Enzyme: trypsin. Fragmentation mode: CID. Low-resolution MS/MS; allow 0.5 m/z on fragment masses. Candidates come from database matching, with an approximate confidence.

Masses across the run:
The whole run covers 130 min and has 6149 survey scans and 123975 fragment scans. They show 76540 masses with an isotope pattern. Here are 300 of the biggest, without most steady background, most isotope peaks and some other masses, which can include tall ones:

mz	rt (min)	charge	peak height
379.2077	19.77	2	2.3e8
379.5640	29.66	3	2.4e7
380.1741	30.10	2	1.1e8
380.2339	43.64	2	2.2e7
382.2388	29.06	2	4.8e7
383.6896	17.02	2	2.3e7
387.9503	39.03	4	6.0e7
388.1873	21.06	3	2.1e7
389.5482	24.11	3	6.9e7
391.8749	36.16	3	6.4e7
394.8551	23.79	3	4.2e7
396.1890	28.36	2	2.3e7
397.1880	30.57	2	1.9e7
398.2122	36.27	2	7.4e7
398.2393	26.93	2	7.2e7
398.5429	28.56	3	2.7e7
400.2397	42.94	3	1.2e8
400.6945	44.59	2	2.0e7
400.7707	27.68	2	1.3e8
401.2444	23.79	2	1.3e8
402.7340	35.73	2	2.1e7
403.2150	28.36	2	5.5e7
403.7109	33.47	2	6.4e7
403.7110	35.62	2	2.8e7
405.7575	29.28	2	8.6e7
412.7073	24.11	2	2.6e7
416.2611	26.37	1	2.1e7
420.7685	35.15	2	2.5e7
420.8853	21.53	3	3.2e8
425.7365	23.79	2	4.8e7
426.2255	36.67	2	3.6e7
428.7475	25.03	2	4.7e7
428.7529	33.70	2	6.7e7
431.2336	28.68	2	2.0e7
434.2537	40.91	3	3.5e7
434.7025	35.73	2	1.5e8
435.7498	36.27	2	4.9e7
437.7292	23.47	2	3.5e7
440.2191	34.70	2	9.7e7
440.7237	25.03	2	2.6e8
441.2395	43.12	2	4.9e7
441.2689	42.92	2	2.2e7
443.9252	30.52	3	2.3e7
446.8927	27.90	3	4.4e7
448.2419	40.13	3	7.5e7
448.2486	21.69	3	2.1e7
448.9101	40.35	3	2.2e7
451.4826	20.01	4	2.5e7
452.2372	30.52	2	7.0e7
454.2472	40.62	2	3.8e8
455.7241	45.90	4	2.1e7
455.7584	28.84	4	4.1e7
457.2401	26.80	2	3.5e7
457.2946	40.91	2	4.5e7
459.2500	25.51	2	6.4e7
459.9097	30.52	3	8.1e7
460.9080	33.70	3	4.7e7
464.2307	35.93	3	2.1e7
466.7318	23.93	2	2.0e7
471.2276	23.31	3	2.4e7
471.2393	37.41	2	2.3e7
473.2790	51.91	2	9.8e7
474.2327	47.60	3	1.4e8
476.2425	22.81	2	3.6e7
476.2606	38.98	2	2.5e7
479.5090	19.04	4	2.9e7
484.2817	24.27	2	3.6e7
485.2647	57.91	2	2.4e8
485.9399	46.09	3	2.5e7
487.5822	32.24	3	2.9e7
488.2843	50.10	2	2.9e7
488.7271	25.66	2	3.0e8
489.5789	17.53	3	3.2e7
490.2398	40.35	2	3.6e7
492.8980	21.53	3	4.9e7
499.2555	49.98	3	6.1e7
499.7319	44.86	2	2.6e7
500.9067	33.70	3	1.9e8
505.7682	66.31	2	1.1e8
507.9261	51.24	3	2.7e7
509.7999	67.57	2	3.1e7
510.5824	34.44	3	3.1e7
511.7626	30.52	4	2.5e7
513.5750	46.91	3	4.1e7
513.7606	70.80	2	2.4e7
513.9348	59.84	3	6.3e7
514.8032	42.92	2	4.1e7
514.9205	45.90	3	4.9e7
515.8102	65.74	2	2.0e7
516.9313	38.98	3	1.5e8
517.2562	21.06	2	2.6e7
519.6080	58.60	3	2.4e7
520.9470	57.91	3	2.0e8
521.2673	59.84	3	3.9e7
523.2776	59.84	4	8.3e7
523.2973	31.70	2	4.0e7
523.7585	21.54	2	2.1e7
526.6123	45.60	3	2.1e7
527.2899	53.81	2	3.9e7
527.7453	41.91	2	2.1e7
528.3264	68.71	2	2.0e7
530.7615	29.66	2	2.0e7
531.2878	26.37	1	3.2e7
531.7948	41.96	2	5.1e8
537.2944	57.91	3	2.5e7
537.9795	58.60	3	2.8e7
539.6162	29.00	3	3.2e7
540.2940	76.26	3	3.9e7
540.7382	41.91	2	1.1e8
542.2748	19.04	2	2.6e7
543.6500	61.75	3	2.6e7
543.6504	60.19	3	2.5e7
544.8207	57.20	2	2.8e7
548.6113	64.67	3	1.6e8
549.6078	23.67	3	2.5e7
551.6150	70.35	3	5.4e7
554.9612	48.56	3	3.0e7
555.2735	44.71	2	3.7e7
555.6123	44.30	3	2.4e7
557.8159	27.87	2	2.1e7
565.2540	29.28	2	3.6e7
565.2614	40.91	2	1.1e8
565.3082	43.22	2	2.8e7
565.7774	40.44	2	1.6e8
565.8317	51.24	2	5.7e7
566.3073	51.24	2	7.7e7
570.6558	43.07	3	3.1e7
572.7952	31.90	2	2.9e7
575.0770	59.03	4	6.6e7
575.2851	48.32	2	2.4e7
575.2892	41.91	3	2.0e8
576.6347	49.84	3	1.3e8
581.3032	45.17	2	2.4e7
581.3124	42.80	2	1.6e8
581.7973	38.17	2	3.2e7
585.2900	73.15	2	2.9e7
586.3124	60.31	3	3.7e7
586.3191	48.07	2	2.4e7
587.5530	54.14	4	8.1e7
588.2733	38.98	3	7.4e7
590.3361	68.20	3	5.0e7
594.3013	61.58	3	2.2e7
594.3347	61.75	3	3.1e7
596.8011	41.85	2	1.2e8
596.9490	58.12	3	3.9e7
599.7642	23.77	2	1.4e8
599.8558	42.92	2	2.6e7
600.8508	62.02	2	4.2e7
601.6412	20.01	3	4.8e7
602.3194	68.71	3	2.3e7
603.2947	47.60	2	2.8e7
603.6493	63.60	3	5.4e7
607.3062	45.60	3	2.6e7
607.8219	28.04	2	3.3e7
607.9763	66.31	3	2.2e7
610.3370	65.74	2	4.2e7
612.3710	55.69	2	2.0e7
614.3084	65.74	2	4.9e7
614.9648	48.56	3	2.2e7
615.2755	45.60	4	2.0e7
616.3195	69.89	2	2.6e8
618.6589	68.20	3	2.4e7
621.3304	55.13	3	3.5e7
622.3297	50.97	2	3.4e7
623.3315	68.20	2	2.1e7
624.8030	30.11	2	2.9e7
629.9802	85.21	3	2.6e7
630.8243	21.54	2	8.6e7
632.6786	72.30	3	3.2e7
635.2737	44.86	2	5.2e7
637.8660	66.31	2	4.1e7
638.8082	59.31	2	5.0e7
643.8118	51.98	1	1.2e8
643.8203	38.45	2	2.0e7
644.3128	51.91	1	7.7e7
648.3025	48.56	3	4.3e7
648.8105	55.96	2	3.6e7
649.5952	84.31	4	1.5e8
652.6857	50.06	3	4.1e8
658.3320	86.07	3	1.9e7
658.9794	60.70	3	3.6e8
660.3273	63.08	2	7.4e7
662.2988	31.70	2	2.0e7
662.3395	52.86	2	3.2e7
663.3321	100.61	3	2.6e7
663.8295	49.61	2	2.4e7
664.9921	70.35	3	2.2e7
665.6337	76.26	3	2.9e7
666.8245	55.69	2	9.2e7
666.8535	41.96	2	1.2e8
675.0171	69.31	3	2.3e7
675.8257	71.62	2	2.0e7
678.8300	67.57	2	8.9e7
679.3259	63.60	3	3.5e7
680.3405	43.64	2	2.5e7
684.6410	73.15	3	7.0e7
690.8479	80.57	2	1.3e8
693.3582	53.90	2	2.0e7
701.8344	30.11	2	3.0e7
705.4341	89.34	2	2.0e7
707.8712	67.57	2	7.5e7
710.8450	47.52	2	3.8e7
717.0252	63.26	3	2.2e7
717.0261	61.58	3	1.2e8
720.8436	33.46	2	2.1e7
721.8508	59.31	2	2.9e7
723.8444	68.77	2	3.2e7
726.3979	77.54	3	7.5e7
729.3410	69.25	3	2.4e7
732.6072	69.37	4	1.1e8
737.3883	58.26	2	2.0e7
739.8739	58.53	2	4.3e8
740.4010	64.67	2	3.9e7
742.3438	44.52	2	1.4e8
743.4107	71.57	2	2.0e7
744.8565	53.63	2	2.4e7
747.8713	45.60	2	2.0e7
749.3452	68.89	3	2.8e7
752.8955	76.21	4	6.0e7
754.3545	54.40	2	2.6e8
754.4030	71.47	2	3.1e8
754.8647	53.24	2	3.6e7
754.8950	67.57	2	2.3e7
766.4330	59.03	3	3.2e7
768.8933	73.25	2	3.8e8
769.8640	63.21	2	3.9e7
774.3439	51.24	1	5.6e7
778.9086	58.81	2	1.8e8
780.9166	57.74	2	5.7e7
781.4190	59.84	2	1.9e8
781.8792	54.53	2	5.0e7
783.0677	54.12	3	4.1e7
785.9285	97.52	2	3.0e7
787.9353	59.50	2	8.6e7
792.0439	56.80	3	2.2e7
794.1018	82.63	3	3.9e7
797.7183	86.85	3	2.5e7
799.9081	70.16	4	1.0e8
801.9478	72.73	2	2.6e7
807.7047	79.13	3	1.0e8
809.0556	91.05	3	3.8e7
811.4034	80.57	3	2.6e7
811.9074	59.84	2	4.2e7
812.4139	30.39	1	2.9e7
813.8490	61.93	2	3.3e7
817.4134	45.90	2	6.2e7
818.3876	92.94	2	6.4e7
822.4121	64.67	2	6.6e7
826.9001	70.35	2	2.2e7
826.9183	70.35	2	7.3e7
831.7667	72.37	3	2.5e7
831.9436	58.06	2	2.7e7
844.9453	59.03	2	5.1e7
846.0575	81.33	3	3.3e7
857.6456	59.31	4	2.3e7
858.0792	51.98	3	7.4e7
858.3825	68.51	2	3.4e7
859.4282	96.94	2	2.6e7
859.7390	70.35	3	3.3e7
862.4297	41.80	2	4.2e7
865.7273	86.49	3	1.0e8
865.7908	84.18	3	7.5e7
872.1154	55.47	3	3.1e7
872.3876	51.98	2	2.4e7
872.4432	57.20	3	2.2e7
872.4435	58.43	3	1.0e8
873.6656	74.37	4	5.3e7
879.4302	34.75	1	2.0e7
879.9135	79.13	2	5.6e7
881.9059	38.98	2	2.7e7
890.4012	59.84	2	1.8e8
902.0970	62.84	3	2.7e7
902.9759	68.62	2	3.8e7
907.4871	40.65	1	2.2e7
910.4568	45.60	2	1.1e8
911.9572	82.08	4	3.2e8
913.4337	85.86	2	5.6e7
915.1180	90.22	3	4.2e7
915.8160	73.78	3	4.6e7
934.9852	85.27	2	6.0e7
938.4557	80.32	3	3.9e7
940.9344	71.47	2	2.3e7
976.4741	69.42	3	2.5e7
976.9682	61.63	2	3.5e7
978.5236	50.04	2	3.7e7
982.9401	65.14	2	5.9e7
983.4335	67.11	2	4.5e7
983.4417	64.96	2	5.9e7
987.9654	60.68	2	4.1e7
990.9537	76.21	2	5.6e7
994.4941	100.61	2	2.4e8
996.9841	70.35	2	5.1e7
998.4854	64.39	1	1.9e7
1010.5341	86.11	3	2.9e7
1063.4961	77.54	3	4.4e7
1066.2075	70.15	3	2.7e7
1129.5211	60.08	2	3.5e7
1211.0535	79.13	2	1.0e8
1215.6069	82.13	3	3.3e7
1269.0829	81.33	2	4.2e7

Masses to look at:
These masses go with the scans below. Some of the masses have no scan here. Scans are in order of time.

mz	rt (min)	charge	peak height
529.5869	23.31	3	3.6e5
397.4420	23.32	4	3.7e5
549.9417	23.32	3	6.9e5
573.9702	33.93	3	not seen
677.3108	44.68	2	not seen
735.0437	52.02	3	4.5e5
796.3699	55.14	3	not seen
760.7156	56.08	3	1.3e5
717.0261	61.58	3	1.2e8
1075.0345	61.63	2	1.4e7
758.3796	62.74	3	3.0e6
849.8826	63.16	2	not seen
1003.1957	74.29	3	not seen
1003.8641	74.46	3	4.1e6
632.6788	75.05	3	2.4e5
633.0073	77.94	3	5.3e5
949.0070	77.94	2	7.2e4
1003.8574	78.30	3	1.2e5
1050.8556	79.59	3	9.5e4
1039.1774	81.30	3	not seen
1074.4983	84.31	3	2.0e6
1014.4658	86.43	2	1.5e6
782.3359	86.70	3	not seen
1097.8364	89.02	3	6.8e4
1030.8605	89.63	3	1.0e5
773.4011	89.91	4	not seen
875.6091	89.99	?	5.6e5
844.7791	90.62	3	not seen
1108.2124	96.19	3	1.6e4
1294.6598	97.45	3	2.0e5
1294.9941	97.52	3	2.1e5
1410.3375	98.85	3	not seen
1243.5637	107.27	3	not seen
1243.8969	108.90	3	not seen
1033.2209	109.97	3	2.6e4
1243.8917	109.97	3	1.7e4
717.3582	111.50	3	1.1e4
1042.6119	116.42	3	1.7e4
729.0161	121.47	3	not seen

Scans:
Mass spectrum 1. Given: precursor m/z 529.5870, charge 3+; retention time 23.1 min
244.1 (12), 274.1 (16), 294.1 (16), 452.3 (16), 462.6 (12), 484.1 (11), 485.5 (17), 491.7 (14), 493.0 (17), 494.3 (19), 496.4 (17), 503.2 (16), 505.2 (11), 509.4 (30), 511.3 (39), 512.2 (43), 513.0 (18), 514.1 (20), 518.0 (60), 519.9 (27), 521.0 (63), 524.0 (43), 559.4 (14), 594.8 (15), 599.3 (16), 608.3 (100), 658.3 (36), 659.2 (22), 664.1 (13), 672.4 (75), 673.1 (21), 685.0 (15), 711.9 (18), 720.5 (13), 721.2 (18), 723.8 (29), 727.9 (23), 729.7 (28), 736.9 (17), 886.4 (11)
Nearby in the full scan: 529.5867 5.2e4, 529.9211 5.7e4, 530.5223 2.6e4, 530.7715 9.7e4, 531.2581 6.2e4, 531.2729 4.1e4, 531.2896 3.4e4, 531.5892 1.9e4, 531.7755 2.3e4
Peptide: NEKPLTSDDHCSLK - almost certain
Explained peaks: 244.1 (b2) | 294.1 (y5²⁺) | 491.7 (y13³⁺ or b9-H2O²⁺) | 503.2 (y9²⁺) | 524.0 (precursor-H2O³⁺) | 608.3 (y11²⁺) | 672.4 (y12²⁺) | 711.9 (b13-H2O²⁺) | 721.2 (b13²⁺) | 736.9 (y13²⁺)

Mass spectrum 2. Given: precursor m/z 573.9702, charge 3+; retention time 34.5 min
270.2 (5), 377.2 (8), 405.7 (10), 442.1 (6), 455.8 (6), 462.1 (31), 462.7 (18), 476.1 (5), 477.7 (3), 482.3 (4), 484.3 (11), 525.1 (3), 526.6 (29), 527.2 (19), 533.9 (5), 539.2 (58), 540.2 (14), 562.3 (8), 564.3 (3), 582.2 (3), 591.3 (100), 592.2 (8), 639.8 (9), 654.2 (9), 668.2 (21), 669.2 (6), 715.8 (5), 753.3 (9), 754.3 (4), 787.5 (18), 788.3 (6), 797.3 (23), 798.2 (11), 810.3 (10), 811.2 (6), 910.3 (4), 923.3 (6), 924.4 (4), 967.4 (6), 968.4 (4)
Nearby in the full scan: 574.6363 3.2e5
Peptide: RAPAEEVGIEEPPPTK - almost certain
Explained peaks: 270.2 (y5²⁺) | 377.2 (b7²⁺) | 405.7 (b8²⁺) | 442.1 (y4) | 455.8 (y8²⁺) | 462.1 (b9²⁺) | 484.3 (y9²⁺) | 525.1 (b5) | 526.6 (b10²⁺) | 533.9 (y10²⁺) | 539.2 (y5) | 540.2 (y5 13C) | 582.2 (b11-H2O²⁺) | 591.3 (b11²⁺) | 639.8 (b12²⁺) | 654.2 (b6) | 668.2 (y6) | 669.2 (y6 13C) | 753.3 (b7) | 754.3 (b7 13C) | 787.5 (b15²⁺) | 797.3 (y7) | 798.2 (y7 13C) | 810.3 (b8) | 811.2 (b8 13C) | 910.3 (y8) | 923.3 (b9) | 924.4 (b9 13C) | 967.4 (y9) | 968.4 (y9 13C)

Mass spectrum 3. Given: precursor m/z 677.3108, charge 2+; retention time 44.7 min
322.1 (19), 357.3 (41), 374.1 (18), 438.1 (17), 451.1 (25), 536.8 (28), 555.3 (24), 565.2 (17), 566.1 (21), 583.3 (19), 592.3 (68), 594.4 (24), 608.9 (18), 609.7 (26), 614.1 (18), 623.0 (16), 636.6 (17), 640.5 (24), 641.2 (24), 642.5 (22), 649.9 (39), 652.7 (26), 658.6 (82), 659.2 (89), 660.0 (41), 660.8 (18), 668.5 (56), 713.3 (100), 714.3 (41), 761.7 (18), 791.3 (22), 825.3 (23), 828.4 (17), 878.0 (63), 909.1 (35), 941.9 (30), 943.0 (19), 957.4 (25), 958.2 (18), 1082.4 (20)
Peptide: GITQEQ(+0.98)MNEFR - more likely than not; or GITQEQMN(+0.98)EFR - less likely; or GITQ(+0.98)EQMNEFR - less likely
Explained peaks (top candidate): 322.1 (y2) | 451.1 (y3) | 565.2 (y4) | 592.3 (y9²⁺) | 641.2 (b6-NH3) | 668.5 (precursor-H2O²⁺) | 825.3 (y6) | 1082.4 (y8)

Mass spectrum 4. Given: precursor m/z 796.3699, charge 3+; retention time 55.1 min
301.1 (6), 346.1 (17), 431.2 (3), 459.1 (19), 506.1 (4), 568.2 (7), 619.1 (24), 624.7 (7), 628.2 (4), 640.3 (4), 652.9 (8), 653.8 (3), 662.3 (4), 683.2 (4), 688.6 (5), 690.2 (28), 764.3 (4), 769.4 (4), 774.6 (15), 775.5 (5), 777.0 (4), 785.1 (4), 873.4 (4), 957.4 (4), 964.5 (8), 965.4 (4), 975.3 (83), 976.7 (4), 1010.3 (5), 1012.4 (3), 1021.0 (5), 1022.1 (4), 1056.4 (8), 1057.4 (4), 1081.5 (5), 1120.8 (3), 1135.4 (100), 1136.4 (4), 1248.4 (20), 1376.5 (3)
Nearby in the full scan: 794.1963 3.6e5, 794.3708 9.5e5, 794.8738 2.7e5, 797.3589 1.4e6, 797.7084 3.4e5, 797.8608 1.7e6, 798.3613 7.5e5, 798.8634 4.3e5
Peptide: M(+15.99)QAISNNKDQGGYEDFVEGLR - highly likely
Explained peaks: 777.0 (b14²⁺) | 957.4 (b17²⁺) | 1021.0 (y18²⁺) | 1056.4 (y19²⁺) | 1120.8 (y20²⁺)

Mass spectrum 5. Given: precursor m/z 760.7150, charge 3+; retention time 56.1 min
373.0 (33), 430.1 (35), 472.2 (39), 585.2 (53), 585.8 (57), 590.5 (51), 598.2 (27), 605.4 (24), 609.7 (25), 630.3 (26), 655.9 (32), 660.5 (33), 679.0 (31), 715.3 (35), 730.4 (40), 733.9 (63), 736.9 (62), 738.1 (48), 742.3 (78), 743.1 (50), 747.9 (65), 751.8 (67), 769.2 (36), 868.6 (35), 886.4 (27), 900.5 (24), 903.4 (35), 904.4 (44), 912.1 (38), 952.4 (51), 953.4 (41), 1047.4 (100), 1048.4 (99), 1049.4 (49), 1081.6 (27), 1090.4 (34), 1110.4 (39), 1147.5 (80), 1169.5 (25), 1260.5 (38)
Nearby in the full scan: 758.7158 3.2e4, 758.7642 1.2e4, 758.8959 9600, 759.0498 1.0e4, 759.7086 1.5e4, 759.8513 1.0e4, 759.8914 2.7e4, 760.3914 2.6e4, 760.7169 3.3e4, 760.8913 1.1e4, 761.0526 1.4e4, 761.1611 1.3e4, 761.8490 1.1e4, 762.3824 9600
Peptide: EVVESPQPPFPGETPQSGLQR picked at isotope +1 - more likely than not
Explained peaks: 585.2 (y11²⁺) | 747.9 (b14²⁺) | 769.2 (b7) | 868.6 (y16²⁺) | 886.4 (y8) | 904.4 (b17²⁺) | 912.1 (y17²⁺) | 1110.4 (b10) | 1169.5 (y11)

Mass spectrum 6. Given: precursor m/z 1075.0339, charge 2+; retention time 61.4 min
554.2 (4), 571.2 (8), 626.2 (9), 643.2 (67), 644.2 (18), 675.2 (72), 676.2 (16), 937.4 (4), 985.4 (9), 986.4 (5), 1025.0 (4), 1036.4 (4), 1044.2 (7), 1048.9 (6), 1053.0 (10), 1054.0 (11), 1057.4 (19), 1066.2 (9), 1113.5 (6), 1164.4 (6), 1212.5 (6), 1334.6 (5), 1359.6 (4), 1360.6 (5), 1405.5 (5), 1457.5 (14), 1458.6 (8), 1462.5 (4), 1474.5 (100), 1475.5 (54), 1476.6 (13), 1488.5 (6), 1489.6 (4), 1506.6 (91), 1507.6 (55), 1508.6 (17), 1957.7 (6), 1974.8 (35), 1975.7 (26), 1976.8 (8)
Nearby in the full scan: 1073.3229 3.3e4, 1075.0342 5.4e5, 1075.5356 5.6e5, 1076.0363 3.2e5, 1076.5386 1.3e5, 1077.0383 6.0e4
Peptide: RGTGGVDTAAVGAVFDISNADR - highly likely
Explained peaks: 626.2 (b7-NH3) | 643.2 (b7) | 644.2 (b7 13C) | 675.2 (y6) | 676.2 (y6 13C) | 937.4 (y8) | 985.4 (b11) | 986.4 (b11 13C) | 1036.4 (y9) | 1066.2 (precursor-H2O²⁺) | 1113.5 (b13) | 1164.4 (y11) | 1212.5 (b14) | 1334.6 (y13) | 1359.6 (b15) | 1405.5 (y14) | 1457.5 (b16-NH3) | 1458.6 (b16-NH3 13C) | 1474.5 (b16) | 1475.5 (b16 13C) | 1488.5 (y15-H2O) | 1506.6 (y15) | 1507.6 (y15 13C) | 1957.7 (b21-NH3) | 1974.8 (b21) | 1975.7 (b21 13C)

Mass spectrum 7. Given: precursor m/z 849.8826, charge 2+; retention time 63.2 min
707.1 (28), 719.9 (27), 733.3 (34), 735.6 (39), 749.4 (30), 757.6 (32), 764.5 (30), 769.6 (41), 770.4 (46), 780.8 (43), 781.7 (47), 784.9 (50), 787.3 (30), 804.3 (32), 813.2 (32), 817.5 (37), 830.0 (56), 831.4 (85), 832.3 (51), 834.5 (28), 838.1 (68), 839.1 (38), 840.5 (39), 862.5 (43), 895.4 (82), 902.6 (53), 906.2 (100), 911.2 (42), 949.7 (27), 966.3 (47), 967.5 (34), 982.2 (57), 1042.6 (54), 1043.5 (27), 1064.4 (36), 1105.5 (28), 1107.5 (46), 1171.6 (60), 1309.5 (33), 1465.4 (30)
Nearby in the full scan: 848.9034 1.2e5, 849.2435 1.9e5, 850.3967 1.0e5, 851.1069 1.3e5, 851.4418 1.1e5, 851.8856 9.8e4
Peptide: M(+15.99)EIDDLASNMETVSK - about even; or M(+15.99)EIN(+0.98)DLASNMETVSK - less likely
Explained peaks (top candidate): 733.3 (b6) | 804.3 (b7) | 895.4 (y8) | 966.3 (y9) | 967.5 (y9 13C) | 1309.5 (y12) | 1465.4 (b13)

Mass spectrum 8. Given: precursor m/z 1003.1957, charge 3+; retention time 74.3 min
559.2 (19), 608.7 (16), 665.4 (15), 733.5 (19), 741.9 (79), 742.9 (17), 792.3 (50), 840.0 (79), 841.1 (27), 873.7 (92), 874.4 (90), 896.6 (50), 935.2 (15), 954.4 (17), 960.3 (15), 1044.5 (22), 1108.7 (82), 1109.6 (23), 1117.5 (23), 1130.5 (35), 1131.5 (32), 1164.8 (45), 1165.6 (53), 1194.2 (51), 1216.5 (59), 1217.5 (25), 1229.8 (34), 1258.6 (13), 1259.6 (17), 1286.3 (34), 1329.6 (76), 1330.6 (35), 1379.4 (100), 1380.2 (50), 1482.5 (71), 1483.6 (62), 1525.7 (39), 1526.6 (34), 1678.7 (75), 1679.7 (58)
Peptide: HIADLAGNPDLVLPVPAFNVINGGSHAGNK - highly likely
Explained peaks: 559.2 (b11²⁺) | 608.7 (b12²⁺) | 665.4 (b13²⁺) | 733.5 (y22-H2O³⁺ or y15-NH3²⁺) | 741.9 (y15²⁺) | 792.3 (b8) | 840.0 (y17²⁺) | 873.7 (b26³⁺) | 896.6 (y18²⁺) | 954.4 (y10) | 1108.7 (y22²⁺) | 1117.5 (b11) | 1165.6 (y23²⁺) | 1194.2 (y24²⁺) | 1216.5 (b12) | 1217.5 (b12 13C) | 1229.8 (y25²⁺) | 1286.3 (y26²⁺) | 1329.6 (b13) | 1330.6 (b13 13C) | 1379.4 (y28²⁺) | 1482.5 (y15) | 1483.6 (y15 13C) | 1525.7 (b15) | 1526.6 (b15 13C) | 1678.7 (y17) | 1679.7 (y17 13C)

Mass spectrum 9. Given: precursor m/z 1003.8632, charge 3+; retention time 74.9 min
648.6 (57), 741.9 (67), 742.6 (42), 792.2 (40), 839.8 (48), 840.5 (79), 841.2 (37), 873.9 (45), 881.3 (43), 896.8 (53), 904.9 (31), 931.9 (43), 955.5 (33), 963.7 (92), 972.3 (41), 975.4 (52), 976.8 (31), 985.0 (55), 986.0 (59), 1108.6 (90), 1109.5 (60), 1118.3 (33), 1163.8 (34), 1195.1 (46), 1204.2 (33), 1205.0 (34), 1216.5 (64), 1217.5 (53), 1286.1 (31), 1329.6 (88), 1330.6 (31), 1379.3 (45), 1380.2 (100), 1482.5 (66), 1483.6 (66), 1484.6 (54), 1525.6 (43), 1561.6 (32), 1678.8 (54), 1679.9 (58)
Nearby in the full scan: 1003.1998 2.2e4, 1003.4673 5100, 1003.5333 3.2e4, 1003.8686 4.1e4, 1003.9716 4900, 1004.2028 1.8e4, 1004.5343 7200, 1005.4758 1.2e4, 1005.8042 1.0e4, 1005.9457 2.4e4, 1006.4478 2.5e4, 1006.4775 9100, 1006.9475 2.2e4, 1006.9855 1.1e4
Peptide: HIADLAGNPDLVLPVPAFNVIN(+0.98)GGSHAGNK picked at isotope +1 - less likely; or HIADLAGN(+0.98)PDLVLPVPAFNVINGGSHAGNK picked at isotope +1 - less likely; or HIADLAGN(+0.98)PDLVLPVPAFNVIN(+0.98)GGSHAGNK - less likely
Explained peaks (top candidate): 742.6 (y15²⁺) | 792.2 (b8 or y16²⁺) | 840.5 (y17²⁺) | 896.8 (y18²⁺ or y27³⁺) | 955.5 (y10) | 1195.1 (y24²⁺) | 1216.5 (b12) | 1217.5 (b12 13C) | 1329.6 (b13) | 1330.6 (b13 13C) | 1380.2 (y28²⁺) | 1525.6 (b15)

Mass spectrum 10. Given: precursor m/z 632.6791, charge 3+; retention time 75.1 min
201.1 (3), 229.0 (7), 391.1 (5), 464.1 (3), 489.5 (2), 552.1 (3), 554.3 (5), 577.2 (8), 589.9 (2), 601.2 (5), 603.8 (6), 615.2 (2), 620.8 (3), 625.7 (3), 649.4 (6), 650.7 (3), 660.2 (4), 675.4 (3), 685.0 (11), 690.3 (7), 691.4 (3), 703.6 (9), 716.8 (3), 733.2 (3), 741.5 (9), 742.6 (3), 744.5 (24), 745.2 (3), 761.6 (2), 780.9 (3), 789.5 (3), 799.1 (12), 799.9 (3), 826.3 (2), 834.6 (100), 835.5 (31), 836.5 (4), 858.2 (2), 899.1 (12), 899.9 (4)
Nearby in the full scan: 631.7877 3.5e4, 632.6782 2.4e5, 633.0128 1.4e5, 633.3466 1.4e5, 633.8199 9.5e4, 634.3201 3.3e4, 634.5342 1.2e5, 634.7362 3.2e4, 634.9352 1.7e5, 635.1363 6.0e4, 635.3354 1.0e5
Peptide: VEADLAGHGQEVLIGLFK - almost certain
Explained peaks: 201.1 (a2) | 229.0 (b2) | 464.1 (y4) | 552.1 (y10²⁺) | 554.3 (b11²⁺) | 577.2 (y5) | 603.8 (b12²⁺) | 620.8 (y11²⁺) | 649.4 (y12²⁺) | 660.2 (b13²⁺) | 685.0 (y13²⁺) | 690.3 (y6) | 691.4 (y6 13C) | 716.8 (b14²⁺) | 741.5 (y14²⁺) | 789.5 (y7) | 799.1 (y15²⁺) | 834.6 (y16²⁺) | 899.1 (y17²⁺)

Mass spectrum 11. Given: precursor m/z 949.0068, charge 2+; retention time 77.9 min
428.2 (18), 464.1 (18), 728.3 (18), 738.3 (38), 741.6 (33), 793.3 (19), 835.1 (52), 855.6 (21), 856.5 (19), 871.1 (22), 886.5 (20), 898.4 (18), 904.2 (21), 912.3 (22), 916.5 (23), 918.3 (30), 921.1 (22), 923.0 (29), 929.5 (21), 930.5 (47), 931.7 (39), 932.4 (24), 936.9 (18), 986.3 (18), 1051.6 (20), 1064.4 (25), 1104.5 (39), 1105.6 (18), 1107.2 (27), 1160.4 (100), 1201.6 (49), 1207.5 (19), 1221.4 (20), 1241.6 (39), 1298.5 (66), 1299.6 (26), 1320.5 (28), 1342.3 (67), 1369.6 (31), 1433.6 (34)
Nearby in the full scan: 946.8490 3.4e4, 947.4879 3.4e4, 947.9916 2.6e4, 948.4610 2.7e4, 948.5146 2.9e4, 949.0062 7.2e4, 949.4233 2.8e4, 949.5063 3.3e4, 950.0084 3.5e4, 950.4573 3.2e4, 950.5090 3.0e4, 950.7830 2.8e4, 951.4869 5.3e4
Peptide: VEADLAGHGQ(+0.98)EVLIGLFK - highly likely
Explained peaks: 464.1 (y4) | 741.6 (y14²⁺) | 793.3 (b8) | 835.1 (y16²⁺) | 918.3 (y8) | 1104.5 (y10) | 1105.6 (y10 13C) | 1207.5 (b12) | 1241.6 (y11) | 1298.5 (y12) | 1299.6 (y12 13C) | 1320.5 (b13) | 1369.6 (y13) | 1433.6 (b14)

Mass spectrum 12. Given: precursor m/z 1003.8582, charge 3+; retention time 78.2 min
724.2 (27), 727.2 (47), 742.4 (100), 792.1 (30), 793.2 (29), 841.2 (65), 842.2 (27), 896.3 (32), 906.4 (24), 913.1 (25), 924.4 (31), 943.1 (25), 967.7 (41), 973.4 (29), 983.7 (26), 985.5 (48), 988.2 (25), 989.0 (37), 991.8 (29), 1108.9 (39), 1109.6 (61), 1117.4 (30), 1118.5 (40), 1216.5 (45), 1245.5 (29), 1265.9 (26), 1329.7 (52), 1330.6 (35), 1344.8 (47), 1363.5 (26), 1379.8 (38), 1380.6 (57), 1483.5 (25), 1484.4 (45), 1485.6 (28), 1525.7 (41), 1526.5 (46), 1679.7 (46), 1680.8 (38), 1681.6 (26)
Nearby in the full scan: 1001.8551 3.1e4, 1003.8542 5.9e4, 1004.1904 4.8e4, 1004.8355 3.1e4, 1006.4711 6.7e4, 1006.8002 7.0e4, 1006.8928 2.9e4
Peptide: HIADLAGNPDLVLPVPAFN(+0.98)VIN(+0.98)GGSHAGNK - about even; or HIADLAGNPDLVLPVPAFN(+0.98)VINGGSHAGNK picked at isotope +1 - less likely
Explained peaks (top candidate): 727.2 (y8) | 792.1 (b8 or y16²⁺) | 841.2 (y17²⁺) | 1109.6 (y22²⁺) | 1117.4 (b11) | 1216.5 (b12) | 1329.7 (b13) | 1330.6 (b13 13C) | 1344.8 (y27²⁺) | 1380.6 (y28²⁺) | 1484.4 (y15) | 1485.6 (y15 13C) | 1525.7 (b15) | 1526.5 (b15 13C)

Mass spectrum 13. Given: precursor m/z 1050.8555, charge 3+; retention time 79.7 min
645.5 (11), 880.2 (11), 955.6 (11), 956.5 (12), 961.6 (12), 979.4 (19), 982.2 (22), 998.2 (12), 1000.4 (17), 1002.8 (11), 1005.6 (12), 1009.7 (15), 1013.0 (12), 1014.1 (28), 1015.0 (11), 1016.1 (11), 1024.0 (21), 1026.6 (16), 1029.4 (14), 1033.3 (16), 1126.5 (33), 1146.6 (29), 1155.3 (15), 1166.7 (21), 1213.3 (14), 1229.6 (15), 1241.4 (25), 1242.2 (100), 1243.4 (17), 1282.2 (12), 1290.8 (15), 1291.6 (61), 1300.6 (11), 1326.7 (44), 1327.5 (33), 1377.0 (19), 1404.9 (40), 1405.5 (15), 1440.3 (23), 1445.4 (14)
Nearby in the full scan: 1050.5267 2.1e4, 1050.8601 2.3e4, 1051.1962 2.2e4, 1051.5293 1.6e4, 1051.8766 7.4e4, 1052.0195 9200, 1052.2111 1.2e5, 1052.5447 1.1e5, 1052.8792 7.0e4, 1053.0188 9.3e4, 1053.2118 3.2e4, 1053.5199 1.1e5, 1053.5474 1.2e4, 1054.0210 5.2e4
Peptide: AAQAGVAVGDWVLNIDGEN(+0.98)AGSLTHIEAQNK picked at isotope +1 - more likely than not; or AAQAGVAVGDWVLNIDGENAGSLTHIEAQ(+0.98)NK picked at isotope +1 - less likely
Explained peaks (top candidate): 956.5 (y18²⁺) | 1005.6 (b21²⁺) | 1013.0 (y19²⁺) | 1026.6 (b11) | 1213.3 (y22²⁺) | 1282.2 (y24-H2O²⁺) | 1291.6 (y24²⁺) | 1326.7 (y25²⁺) | 1404.9 (y27²⁺) | 1440.3 (y28²⁺) | 1445.4 (b29²⁺)

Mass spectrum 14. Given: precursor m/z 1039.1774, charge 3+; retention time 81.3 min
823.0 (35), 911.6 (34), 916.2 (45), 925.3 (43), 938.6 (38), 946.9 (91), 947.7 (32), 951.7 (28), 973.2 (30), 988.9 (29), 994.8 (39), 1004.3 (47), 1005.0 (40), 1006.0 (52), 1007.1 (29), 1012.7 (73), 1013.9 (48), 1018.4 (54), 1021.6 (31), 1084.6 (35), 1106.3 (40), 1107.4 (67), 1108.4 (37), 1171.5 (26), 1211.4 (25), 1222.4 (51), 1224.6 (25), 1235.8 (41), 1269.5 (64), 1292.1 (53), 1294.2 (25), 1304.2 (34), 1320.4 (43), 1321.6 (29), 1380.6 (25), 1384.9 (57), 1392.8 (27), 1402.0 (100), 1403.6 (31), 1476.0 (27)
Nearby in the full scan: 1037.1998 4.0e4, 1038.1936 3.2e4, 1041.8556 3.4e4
Peptide: LAQPVWRPPEFEEELADC(+57.02)TAELGETVK picked at isotope +1 - less likely
Explained peaks: 911.6 (b15²⁺) | 946.9 (b16²⁺) | 1107.4 (y10) | 1108.4 (y10 13C) | 1222.4 (y11) | 1292.1 (b22²⁺) | 1320.4 (b23²⁺) | 1384.9 (b24²⁺) | 1392.8 (y24-H2O²⁺) | 1402.0 (y24²⁺) | 1476.0 (b26-H2O²⁺)

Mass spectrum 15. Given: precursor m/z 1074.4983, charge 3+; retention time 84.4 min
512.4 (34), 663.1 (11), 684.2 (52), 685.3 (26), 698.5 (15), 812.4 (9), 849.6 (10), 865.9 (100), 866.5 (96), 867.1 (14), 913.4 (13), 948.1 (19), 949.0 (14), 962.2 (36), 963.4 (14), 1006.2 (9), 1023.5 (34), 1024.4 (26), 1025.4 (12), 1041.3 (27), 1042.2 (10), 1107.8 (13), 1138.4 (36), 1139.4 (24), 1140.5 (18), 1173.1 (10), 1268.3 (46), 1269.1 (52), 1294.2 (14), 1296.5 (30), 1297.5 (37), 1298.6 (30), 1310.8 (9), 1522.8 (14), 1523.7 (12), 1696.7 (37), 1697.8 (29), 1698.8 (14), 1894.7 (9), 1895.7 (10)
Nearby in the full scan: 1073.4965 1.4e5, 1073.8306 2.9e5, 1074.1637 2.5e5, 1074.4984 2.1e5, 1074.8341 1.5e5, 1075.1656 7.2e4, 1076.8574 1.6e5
Peptide: ALGALVDNCAPGLCPDWEAWDPNQPVENAR - highly likely
Explained peaks: 685.3 (y6) | 698.5 (b15²⁺) | 913.4 (b18²⁺) | 962.2 (y16²⁺) | 1024.4 (y9) | 1269.1 (b24²⁺) | 1696.7 (b17) | 1697.8 (b17 13C)

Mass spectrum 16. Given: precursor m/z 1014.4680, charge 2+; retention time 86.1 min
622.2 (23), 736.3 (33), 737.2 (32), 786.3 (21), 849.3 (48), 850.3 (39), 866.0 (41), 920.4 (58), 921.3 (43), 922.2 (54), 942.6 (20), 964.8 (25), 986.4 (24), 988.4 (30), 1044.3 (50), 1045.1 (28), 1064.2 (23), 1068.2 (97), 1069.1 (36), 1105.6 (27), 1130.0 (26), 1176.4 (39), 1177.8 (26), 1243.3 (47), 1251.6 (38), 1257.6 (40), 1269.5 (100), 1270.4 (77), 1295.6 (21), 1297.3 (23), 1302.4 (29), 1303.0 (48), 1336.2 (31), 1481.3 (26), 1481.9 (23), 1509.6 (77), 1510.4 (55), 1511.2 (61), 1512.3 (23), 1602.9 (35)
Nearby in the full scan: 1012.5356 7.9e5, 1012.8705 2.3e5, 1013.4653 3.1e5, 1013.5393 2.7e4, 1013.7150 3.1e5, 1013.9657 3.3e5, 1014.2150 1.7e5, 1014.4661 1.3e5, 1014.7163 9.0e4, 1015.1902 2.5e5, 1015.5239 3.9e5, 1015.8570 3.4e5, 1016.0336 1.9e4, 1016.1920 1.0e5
Peptide: unidentified

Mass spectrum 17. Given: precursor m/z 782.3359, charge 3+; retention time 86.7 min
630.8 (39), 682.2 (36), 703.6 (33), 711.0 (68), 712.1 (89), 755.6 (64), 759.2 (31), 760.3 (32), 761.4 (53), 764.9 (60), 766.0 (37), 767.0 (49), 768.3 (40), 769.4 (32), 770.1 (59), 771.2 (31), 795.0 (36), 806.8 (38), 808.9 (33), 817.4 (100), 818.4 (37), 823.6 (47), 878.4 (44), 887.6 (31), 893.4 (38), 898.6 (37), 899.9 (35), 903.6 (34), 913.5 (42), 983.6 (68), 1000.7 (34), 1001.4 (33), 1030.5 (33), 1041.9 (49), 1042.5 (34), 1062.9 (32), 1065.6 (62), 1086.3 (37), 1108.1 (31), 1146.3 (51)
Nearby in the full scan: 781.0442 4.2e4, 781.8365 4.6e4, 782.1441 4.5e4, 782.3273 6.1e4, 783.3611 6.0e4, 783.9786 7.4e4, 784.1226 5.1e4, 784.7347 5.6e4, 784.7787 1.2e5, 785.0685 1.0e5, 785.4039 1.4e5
Peptide: C(+57.02)N(+0.98)ENYTTDFIFNLYSEEGK - less likely; or C(+57.02)NEN(+0.98)YTTDFIFNLYSEEGK - less likely
Explained peaks (top candidate): 682.2 (b5) | 703.6 (b11²⁺) | 712.1 (y6) | 817.4 (b13²⁺) | 1086.3 (y9) | 1146.3 (b9)

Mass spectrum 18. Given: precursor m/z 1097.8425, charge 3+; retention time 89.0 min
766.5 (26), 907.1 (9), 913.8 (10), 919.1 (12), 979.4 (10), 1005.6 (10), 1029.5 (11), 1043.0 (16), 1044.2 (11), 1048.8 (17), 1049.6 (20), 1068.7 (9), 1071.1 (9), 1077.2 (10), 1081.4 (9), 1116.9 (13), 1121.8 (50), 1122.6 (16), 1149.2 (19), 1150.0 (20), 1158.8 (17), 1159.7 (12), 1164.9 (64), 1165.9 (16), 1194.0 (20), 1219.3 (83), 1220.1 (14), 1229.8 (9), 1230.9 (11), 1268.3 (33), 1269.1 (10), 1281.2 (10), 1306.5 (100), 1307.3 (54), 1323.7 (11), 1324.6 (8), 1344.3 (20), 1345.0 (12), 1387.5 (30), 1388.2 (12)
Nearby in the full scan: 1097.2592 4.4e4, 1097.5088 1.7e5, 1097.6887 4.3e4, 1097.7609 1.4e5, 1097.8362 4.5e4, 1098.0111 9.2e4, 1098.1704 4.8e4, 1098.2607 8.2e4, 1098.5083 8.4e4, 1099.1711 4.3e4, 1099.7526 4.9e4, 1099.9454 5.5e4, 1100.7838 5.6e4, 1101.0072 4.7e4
Peptide: LLSAMESTASLENMPAAFSLFEHYDDSSAR picked at isotope +1 - about even
Explained peaks: 907.1 (y16²⁺) | 1029.5 (y18²⁺) | 1194.0 (y21²⁺) | 1229.8 (y22²⁺) | 1323.7 (y24²⁺) | 1388.2 (y25²⁺)

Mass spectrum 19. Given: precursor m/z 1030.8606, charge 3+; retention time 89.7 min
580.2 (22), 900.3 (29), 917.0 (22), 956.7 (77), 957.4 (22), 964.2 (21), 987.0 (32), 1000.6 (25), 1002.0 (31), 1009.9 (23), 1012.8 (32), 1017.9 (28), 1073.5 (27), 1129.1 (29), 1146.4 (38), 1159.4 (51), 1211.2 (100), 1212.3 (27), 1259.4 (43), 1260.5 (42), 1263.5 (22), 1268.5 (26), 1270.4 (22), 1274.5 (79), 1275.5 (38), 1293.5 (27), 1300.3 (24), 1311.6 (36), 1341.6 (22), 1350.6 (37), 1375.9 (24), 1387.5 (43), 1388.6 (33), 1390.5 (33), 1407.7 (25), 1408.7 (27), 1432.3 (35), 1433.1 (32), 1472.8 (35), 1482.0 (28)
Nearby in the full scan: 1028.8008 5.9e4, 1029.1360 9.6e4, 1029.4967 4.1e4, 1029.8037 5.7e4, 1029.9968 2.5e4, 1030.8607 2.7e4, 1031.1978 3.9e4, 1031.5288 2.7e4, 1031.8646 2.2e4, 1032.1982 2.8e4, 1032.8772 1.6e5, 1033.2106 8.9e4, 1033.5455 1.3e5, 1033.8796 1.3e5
Peptide: KVLETVFDDVIMVDVLDSGDSAHLTLMK - almost certain
Explained peaks: 580.2 (y11²⁺) | 900.3 (y8) | 957.4 (b17-H2O²⁺) | 1009.9 (b18²⁺) | 1146.4 (b10) | 1159.4 (y11) | 1211.2 (y22²⁺) | 1259.4 (b11) | 1274.5 (y12) | 1275.5 (y12 13C) | 1300.3 (b24²⁺) | 1311.6 (y24²⁺) | 1341.6 (b25-H2O²⁺) | 1350.6 (b25²⁺) | 1375.9 (y25²⁺) | 1387.5 (y13) | 1388.6 (y13 13C) | 1390.5 (b12) | 1432.3 (y26²⁺) | 1472.8 (b27²⁺) | 1482.0 (y27²⁺)

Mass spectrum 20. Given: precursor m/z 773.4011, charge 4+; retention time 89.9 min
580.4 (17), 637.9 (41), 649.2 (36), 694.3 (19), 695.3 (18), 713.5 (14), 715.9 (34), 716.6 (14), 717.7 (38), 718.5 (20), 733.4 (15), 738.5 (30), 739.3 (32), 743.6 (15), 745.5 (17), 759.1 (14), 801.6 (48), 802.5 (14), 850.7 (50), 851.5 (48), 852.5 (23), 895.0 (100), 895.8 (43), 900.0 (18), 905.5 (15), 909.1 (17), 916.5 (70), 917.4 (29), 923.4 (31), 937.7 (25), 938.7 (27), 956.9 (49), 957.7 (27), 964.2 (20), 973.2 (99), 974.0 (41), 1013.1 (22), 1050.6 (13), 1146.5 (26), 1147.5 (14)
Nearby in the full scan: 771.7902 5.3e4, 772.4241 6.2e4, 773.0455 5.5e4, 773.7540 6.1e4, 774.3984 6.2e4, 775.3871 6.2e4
Peptide: KVLETVFDDVIMVDVLDSGDSAHLTLMK - highly likely
Explained peaks: 580.4 (y11²⁺) | 637.9 (y12²⁺) | 649.2 (y18³⁺) | 694.3 (y13²⁺) | 745.5 (b13²⁺) | 801.6 (y15²⁺) | 850.7 (y16²⁺) | 900.0 (b16-H2O²⁺) | 909.1 (b16²⁺) | 916.5 (y17²⁺) | 938.7 (b26³⁺) | 973.2 (y18²⁺) | 1146.5 (b10) | 1147.5 (b10 13C)

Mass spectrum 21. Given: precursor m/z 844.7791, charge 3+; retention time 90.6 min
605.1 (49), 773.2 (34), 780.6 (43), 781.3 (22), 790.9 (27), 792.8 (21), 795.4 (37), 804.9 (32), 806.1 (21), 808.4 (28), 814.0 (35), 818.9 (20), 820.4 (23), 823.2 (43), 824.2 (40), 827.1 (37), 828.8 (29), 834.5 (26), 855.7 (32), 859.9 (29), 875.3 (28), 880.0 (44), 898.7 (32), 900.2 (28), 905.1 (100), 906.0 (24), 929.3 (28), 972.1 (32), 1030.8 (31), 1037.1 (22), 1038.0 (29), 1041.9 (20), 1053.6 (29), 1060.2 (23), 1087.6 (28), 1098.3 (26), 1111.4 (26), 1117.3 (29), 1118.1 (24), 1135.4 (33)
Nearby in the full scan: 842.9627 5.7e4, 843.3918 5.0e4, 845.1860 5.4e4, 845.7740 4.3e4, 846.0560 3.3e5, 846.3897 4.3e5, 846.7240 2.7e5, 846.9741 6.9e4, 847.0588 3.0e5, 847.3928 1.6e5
Peptide: AGNQSMIALTTDLQATKHGFSVLK picked at isotope +1 - about even
Explained peaks: 773.2 (y14²⁺ or b8) | 823.2 (y15²⁺) | 880.0 (y16²⁺) | 972.1 (y18²⁺) | 1038.0 (y19²⁺) | 1087.6 (y10)

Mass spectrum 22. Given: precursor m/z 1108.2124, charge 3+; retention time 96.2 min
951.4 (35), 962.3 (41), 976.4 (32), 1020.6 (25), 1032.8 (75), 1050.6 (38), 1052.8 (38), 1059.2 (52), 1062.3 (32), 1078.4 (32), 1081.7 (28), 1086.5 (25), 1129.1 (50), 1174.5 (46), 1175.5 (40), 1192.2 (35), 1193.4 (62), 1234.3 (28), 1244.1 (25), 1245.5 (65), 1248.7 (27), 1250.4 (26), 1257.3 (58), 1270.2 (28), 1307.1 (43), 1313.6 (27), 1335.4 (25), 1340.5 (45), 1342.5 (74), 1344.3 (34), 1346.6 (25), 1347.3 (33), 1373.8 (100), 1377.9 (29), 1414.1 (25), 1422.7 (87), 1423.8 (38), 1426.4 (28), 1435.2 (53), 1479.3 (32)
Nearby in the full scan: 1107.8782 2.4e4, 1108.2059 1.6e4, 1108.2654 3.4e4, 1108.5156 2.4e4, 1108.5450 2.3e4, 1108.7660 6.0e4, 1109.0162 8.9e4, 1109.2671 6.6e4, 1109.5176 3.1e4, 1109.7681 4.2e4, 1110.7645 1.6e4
Peptide: FFAIC(+57.02)GLQEGFEPFAINMQRPVTTWFSK picked at isotope +1 - more likely than not; or FFAIC(+57.02)GLQEGFEPFAIN(+0.98)MQRPVTTWFSK - less likely; or FFAIC(+57.02)GLQEGFEPFAINMQ(+0.98)RPVTTWFSK - less likely
Explained peaks (top candidate): 962.3 (y16²⁺) | 1059.2 (y27³⁺) | 1129.1 (y19²⁺) | 1193.4 (y20²⁺) | 1257.3 (y21²⁺) | 1313.6 (y22²⁺) | 1342.5 (y23²⁺) | 1422.7 (y24²⁺)

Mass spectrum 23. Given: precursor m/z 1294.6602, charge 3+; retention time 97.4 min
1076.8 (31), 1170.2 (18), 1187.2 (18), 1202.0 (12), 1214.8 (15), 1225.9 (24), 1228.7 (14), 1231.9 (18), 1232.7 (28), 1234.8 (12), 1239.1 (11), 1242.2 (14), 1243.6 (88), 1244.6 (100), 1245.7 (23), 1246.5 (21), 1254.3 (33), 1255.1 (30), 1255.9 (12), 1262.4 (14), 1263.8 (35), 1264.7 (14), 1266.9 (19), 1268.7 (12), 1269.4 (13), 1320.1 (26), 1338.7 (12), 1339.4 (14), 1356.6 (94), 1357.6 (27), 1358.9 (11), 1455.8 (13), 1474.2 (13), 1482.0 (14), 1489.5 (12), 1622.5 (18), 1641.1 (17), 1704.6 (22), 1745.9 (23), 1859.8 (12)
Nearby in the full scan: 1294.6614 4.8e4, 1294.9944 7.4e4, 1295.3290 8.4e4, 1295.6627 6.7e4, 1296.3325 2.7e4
Peptide: DSEDVYNLKNPTLFIFAENDTVIPLEQVSTLTQK - about even
Explained peaks: 1243.6 (y11) | 1263.8 (b22²⁺) | 1320.1 (b23²⁺) | 1356.6 (y12) | 1357.6 (y12 13C) | 1455.8 (y13) | 1474.2 (y26²⁺) | 1489.5 (b13 or b26²⁺)

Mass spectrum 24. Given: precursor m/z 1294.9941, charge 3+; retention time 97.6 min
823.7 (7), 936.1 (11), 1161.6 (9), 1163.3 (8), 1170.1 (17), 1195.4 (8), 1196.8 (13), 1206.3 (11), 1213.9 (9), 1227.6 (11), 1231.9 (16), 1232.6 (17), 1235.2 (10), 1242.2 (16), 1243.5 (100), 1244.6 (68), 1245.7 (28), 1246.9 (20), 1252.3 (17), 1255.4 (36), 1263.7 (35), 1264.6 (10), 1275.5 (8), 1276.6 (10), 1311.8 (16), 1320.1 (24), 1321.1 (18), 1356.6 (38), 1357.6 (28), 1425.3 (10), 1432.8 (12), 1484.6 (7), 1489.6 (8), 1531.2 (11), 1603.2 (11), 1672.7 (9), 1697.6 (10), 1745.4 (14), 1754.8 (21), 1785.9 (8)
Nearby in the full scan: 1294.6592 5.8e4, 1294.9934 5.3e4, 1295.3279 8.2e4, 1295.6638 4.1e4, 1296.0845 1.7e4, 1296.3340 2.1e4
Peptide: DSEDVYNLKNPTLFIFAENDTVIPLEQVSTLTQK picked at isotope +1 - highly likely
Explained peaks: 936.1 (b8) | 1163.3 (b20²⁺) | 1196.8 (y21²⁺) | 1213.9 (b21²⁺) | 1243.5 (y11) | 1244.6 (y11 13C) | 1263.7 (b22²⁺) | 1275.5 (b11) | 1320.1 (b23²⁺) | 1356.6 (y12) | 1357.6 (y12 13C) | 1425.3 (b25²⁺) | 1489.6 (b13 or b26²⁺) | 1603.2 (b28²⁺) | 1697.6 (b30²⁺) | 1785.9 (y16)

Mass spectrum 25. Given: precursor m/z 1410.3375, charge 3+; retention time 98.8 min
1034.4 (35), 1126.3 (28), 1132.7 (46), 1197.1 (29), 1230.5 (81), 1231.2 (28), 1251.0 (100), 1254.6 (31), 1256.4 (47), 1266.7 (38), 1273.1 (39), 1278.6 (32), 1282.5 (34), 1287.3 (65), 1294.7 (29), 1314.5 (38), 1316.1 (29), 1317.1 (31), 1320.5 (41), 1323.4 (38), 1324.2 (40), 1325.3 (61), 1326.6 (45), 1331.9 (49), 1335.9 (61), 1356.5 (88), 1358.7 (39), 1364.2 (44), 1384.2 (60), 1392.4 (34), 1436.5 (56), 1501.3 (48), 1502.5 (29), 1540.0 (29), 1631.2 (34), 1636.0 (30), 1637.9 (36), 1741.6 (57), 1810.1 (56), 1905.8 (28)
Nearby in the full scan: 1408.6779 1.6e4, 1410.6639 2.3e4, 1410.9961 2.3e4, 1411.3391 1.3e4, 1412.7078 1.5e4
Peptide: NPVYEDFNFTEAPMFTQPLVNTYAIAGYNATLNC(+57.02)SVR picked at isotope +1 - about even
Explained peaks: 1034.4 (y9) | 1126.3 (b9) | 1254.6 (y11) | 1278.6 (b22²⁺) | 1287.3 (y23²⁺) | 1325.3 (y12) | 1356.5 (b11) | 1436.5 (y26²⁺) | 1501.3 (y27²⁺)

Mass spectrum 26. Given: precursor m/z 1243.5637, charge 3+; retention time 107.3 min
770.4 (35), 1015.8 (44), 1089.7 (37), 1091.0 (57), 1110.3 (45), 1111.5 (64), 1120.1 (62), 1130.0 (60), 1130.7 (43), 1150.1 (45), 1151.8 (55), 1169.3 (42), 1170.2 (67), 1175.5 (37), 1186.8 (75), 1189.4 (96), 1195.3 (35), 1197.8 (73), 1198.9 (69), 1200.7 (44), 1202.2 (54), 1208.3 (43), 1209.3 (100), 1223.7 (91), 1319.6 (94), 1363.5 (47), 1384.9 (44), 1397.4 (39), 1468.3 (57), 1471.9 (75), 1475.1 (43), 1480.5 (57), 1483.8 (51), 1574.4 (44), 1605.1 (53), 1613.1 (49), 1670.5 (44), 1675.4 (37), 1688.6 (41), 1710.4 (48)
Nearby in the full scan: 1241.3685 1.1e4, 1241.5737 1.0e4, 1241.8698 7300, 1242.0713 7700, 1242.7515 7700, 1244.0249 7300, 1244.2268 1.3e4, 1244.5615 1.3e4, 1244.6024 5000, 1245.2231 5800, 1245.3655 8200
Peptide: FMLNGALTIGTM(+15.99)DGANVEMAEEAGEENFFIFGMR - less likely; or FM(+15.99)LNGALTIGTMDGANVEMAEEAGEENFFIFGMR - less likely; or FMLNGALTIGTMDGANVEM(+15.99)AEEAGEENFFIFGMR - less likely
Explained peaks (top candidate): 770.4 (y6) | 1384.9 (y25²⁺) | 1480.5 (b28²⁺)

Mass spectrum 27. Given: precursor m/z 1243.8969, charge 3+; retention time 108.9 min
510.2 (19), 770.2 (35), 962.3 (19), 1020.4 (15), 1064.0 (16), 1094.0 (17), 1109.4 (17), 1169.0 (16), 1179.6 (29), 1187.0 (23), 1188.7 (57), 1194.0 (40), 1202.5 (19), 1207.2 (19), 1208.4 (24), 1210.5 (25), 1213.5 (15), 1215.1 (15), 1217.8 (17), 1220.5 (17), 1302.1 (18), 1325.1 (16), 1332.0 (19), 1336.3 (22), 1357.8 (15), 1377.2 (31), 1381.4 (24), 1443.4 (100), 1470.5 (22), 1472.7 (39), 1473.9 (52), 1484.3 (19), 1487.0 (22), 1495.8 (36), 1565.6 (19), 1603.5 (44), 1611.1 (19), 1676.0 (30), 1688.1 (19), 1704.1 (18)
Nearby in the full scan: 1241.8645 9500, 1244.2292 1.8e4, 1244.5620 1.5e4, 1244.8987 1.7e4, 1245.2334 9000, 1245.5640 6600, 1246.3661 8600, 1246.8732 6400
Peptide: FM(+15.99)LNGALTIGTMDGANVEMAEEAGEENFFIFGMR picked at isotope +1 - less likely; or FM(+15.99)LNGALTIGTMDGAN(+0.98)VEMAEEAGEENFFIFGMR - less likely; or FM(+15.99)LNGALTIGTMDGANVEMAEEAGEEN(+0.98)FFIFGMR - less likely
Explained peaks (top candidate): 510.2 (y4) | 770.2 (y6) | 1220.5 (b24²⁺) | 1381.4 (b13)

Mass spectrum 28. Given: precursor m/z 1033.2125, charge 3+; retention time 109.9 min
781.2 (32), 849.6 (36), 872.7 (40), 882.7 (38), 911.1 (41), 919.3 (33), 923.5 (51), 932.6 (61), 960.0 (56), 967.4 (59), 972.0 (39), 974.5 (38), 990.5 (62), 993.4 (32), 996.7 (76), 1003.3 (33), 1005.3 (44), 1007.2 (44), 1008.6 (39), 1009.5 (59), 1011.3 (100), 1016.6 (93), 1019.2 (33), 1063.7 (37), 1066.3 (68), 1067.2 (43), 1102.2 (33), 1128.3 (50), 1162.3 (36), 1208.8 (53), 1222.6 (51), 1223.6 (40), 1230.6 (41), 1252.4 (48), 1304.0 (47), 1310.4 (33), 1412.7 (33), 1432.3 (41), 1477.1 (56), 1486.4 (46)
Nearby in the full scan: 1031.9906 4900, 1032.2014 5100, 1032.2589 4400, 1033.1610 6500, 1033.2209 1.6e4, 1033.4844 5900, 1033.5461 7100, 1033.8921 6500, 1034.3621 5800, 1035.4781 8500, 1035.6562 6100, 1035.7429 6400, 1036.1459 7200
Peptide: no reliable match

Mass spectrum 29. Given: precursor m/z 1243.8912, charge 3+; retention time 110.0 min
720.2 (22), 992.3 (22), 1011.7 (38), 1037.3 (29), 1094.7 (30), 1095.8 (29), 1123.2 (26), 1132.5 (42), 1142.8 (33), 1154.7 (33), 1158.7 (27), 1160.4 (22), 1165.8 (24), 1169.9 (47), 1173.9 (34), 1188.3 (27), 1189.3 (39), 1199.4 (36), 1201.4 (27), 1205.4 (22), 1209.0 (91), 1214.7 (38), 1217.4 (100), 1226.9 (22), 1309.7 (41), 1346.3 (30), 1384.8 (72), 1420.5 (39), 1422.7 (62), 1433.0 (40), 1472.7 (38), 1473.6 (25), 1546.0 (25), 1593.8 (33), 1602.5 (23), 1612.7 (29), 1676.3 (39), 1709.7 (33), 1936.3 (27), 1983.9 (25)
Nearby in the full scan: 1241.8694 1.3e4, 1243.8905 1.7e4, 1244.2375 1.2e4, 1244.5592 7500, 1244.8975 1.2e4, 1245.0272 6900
Peptide: FMLNGALTIGTMDGAN(+0.98)VEMAEEAGEENFFIFGM(+15.99)R - about even; or FMLNGALTIGTMDGAN(+0.98)VEM(+15.99)AEEAGEENFFIFGMR - less likely; or FMLN(+0.98)GALTIGTMDGANVEM(+15.99)AEEAGEENFFIFGMR - less likely
Explained peaks (top candidate): 1154.7 (y20²⁺) | 1384.8 (y25²⁺) | 1422.7 (b14) | 1472.7 (b28²⁺) | 1593.8 (b30-H2O²⁺) | 1602.5 (b30²⁺) | 1612.7 (y30²⁺) | 1676.3 (b31²⁺)

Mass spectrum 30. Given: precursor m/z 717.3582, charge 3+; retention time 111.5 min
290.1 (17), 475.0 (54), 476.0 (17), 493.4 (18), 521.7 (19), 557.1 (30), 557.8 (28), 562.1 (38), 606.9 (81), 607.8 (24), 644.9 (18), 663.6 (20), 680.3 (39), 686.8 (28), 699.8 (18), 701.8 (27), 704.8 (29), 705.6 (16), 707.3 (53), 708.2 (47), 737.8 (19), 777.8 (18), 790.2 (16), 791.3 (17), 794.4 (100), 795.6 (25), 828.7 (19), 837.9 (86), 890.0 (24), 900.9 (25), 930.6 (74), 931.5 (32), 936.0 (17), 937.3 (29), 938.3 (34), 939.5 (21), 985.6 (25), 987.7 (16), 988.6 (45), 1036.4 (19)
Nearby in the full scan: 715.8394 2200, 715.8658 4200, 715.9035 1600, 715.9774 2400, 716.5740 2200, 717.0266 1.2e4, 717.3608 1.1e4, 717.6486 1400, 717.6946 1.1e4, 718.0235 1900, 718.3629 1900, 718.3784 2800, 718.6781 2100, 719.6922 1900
Peptide: RGTGGVDTAAVGAVFDISNADR picked at isotope +1 - highly likely
Explained peaks: 290.1 (y2) | 475.0 (y4) | 476.0 (y4 13C) | 493.4 (b11²⁺) | 521.7 (b12²⁺) | 557.1 (b13²⁺) | 562.1 (y5) | 606.9 (b14²⁺) | 680.3 (b15²⁺) | 737.8 (b16²⁺) | 790.2 (y7) | 794.4 (b17²⁺) | 837.9 (b18²⁺) | 930.6 (b20²⁺) | 937.3 (y8) | 985.6 (b11) | 1036.4 (y9)

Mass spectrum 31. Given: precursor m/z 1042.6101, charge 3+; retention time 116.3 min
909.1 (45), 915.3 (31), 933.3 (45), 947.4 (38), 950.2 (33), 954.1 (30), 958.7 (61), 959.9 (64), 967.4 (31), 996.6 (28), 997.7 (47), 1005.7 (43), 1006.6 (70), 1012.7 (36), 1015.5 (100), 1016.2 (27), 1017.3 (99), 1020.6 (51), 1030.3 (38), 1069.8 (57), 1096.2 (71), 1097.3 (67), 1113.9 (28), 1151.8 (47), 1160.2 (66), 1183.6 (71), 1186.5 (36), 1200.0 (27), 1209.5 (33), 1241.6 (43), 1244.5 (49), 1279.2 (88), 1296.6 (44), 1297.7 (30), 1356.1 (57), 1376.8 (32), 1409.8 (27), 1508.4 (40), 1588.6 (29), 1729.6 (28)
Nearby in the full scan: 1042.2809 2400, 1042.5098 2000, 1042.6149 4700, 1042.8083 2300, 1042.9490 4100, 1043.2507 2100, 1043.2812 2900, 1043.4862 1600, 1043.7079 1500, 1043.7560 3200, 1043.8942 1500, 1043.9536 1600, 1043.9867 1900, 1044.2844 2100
Peptide: LRALDFTQWLMVLKISLPVIGLDELLK picked at isotope +1 - more likely than not; or LRALDFTQ(+0.98)WLMVLKISLPVIGLDELLK - less likely
Explained peaks (top candidate): 915.3 (b15²⁺) | 958.7 (b16²⁺) | 997.7 (y18²⁺) | 1015.5 (b17²⁺) | 1209.5 (y11) | 1244.5 (b10) | 1279.2 (y22²⁺) | 1296.6 (y12) | 1297.7 (y12 13C) | 1376.8 (b24²⁺) | 1409.8 (y13)

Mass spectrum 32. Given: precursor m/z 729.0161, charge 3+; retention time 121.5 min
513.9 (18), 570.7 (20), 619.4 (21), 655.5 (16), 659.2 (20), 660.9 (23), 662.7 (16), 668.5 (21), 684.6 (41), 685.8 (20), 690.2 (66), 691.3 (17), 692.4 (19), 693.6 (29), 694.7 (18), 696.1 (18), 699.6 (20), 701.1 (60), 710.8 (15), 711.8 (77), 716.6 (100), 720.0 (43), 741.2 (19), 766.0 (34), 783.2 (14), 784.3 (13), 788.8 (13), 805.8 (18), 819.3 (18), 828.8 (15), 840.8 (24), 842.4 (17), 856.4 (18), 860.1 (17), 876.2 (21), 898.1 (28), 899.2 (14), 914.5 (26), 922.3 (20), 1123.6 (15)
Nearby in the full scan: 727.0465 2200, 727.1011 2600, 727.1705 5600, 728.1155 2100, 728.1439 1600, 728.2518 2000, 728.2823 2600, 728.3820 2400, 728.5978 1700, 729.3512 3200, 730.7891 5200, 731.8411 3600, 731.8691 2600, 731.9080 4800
Peptide: NDLQLQVQAEADGLADAEER - less likely; or SSGTGASVGPPQPSDQ(+0.98)DTLVQR - less likely; or SSGTGASVGPPQPSDQDTLVQ(+0.98)R - less likely; or SSGTGASVGPPQ(+0.98)PSDQDTLVQR - less likely
Explained peaks (top candidate): 570.7 (b10²⁺) | 619.4 (y5) | 690.2 (y6) | 691.3 (y6 13C) | 842.4 (y8-H2O)

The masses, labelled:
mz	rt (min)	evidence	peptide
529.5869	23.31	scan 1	NEKPLTSDDHCSLK
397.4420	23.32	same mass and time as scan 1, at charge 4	NEKPLTSDDHCSLK
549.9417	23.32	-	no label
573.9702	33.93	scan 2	RAPAEEVGIEEPPPTK
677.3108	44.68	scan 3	GITQEQ(+0.98)MNEFR (site uncertain)
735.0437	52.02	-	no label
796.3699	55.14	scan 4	M(+15.99)QAISNNKDQGGYEDFVEGLR
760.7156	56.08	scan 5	EVVESPQPPFPGETPQSGLQR picked at isotope +1 (uncertain)
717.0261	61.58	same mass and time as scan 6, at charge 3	RGTGGVDTAAVGAVFDISNADR
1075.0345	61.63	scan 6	RGTGGVDTAAVGAVFDISNADR
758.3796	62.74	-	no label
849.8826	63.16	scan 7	M(+15.99)EIDDLASNMETVSK (uncertain)
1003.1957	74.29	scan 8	HIADLAGNPDLVLPVPAFNVINGGSHAGNK
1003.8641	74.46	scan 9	HIADLAGNPDLVLPVPAFNVIN(+0.98)GGSHAGNK picked at isotope +1 (only a guess)
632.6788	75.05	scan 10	VEADLAGHGQEVLIGLFK
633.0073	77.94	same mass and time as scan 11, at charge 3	VEADLAGHGQ(+0.98)EVLIGLFK
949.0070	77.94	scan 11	VEADLAGHGQ(+0.98)EVLIGLFK
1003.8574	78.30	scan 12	HIADLAGNPDLVLPVPAFN(+0.98)VIN(+0.98)GGSHAGNK (only a guess)
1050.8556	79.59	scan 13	AAQAGVAVGDWVLNIDGEN(+0.98)AGSLTHIEAQNK picked at isotope +1 (uncertain)
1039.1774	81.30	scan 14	LAQPVWRPPEFEEELADC(+57.02)TAELGETVK picked at isotope +1 (only a guess)
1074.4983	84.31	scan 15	ALGALVDNCAPGLCPDWEAWDPNQPVENAR
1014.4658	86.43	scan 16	no label
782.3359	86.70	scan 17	C(+57.02)N(+0.98)ENYTTDFIFNLYSEEGK (only a guess)
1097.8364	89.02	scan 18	LLSAMESTASLENMPAAFSLFEHYDDSSAR picked at isotope +1 (uncertain)
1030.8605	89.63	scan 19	KVLETVFDDVIMVDVLDSGDSAHLTLMK
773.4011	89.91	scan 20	KVLETVFDDVIMVDVLDSGDSAHLTLMK
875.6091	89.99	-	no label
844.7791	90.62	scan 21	AGNQSMIALTTDLQATKHGFSVLK picked at isotope +1 (only a guess)
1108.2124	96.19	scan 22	FFAIC(+57.02)GLQEGFEPFAINMQRPVTTWFSK picked at isotope +1 (modification uncertain)
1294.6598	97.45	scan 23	DSEDVYNLKNPTLFIFAENDTVIPLEQVSTLTQK (uncertain)
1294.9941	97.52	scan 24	DSEDVYNLKNPTLFIFAENDTVIPLEQVSTLTQK picked at isotope +1
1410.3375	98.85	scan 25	NPVYEDFNFTEAPMFTQPLVNTYAIAGYNATLNC(+57.02)SVR picked at isotope +1 (uncertain)
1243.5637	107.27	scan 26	FMLNGALTIGTM(+15.99)DGANVEMAEEAGEENFFIFGMR (only a guess)
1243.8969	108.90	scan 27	FM(+15.99)LNGALTIGTMDGANVEMAEEAGEENFFIFGMR picked at isotope +1 (only a guess)
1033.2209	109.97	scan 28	no label
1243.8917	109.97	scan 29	FMLNGALTIGTMDGAN(+0.98)VEMAEEAGEENFFIFGM(+15.99)R (only a guess)
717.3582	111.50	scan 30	RGTGGVDTAAVGAVFDISNADR picked at isotope +1
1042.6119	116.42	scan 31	LRALDFTQWLMVLKISLPVIGLDELLK picked at isotope +1 (uncertain)
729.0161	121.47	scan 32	NDLQLQVQAEADGLADAEER (only a guess)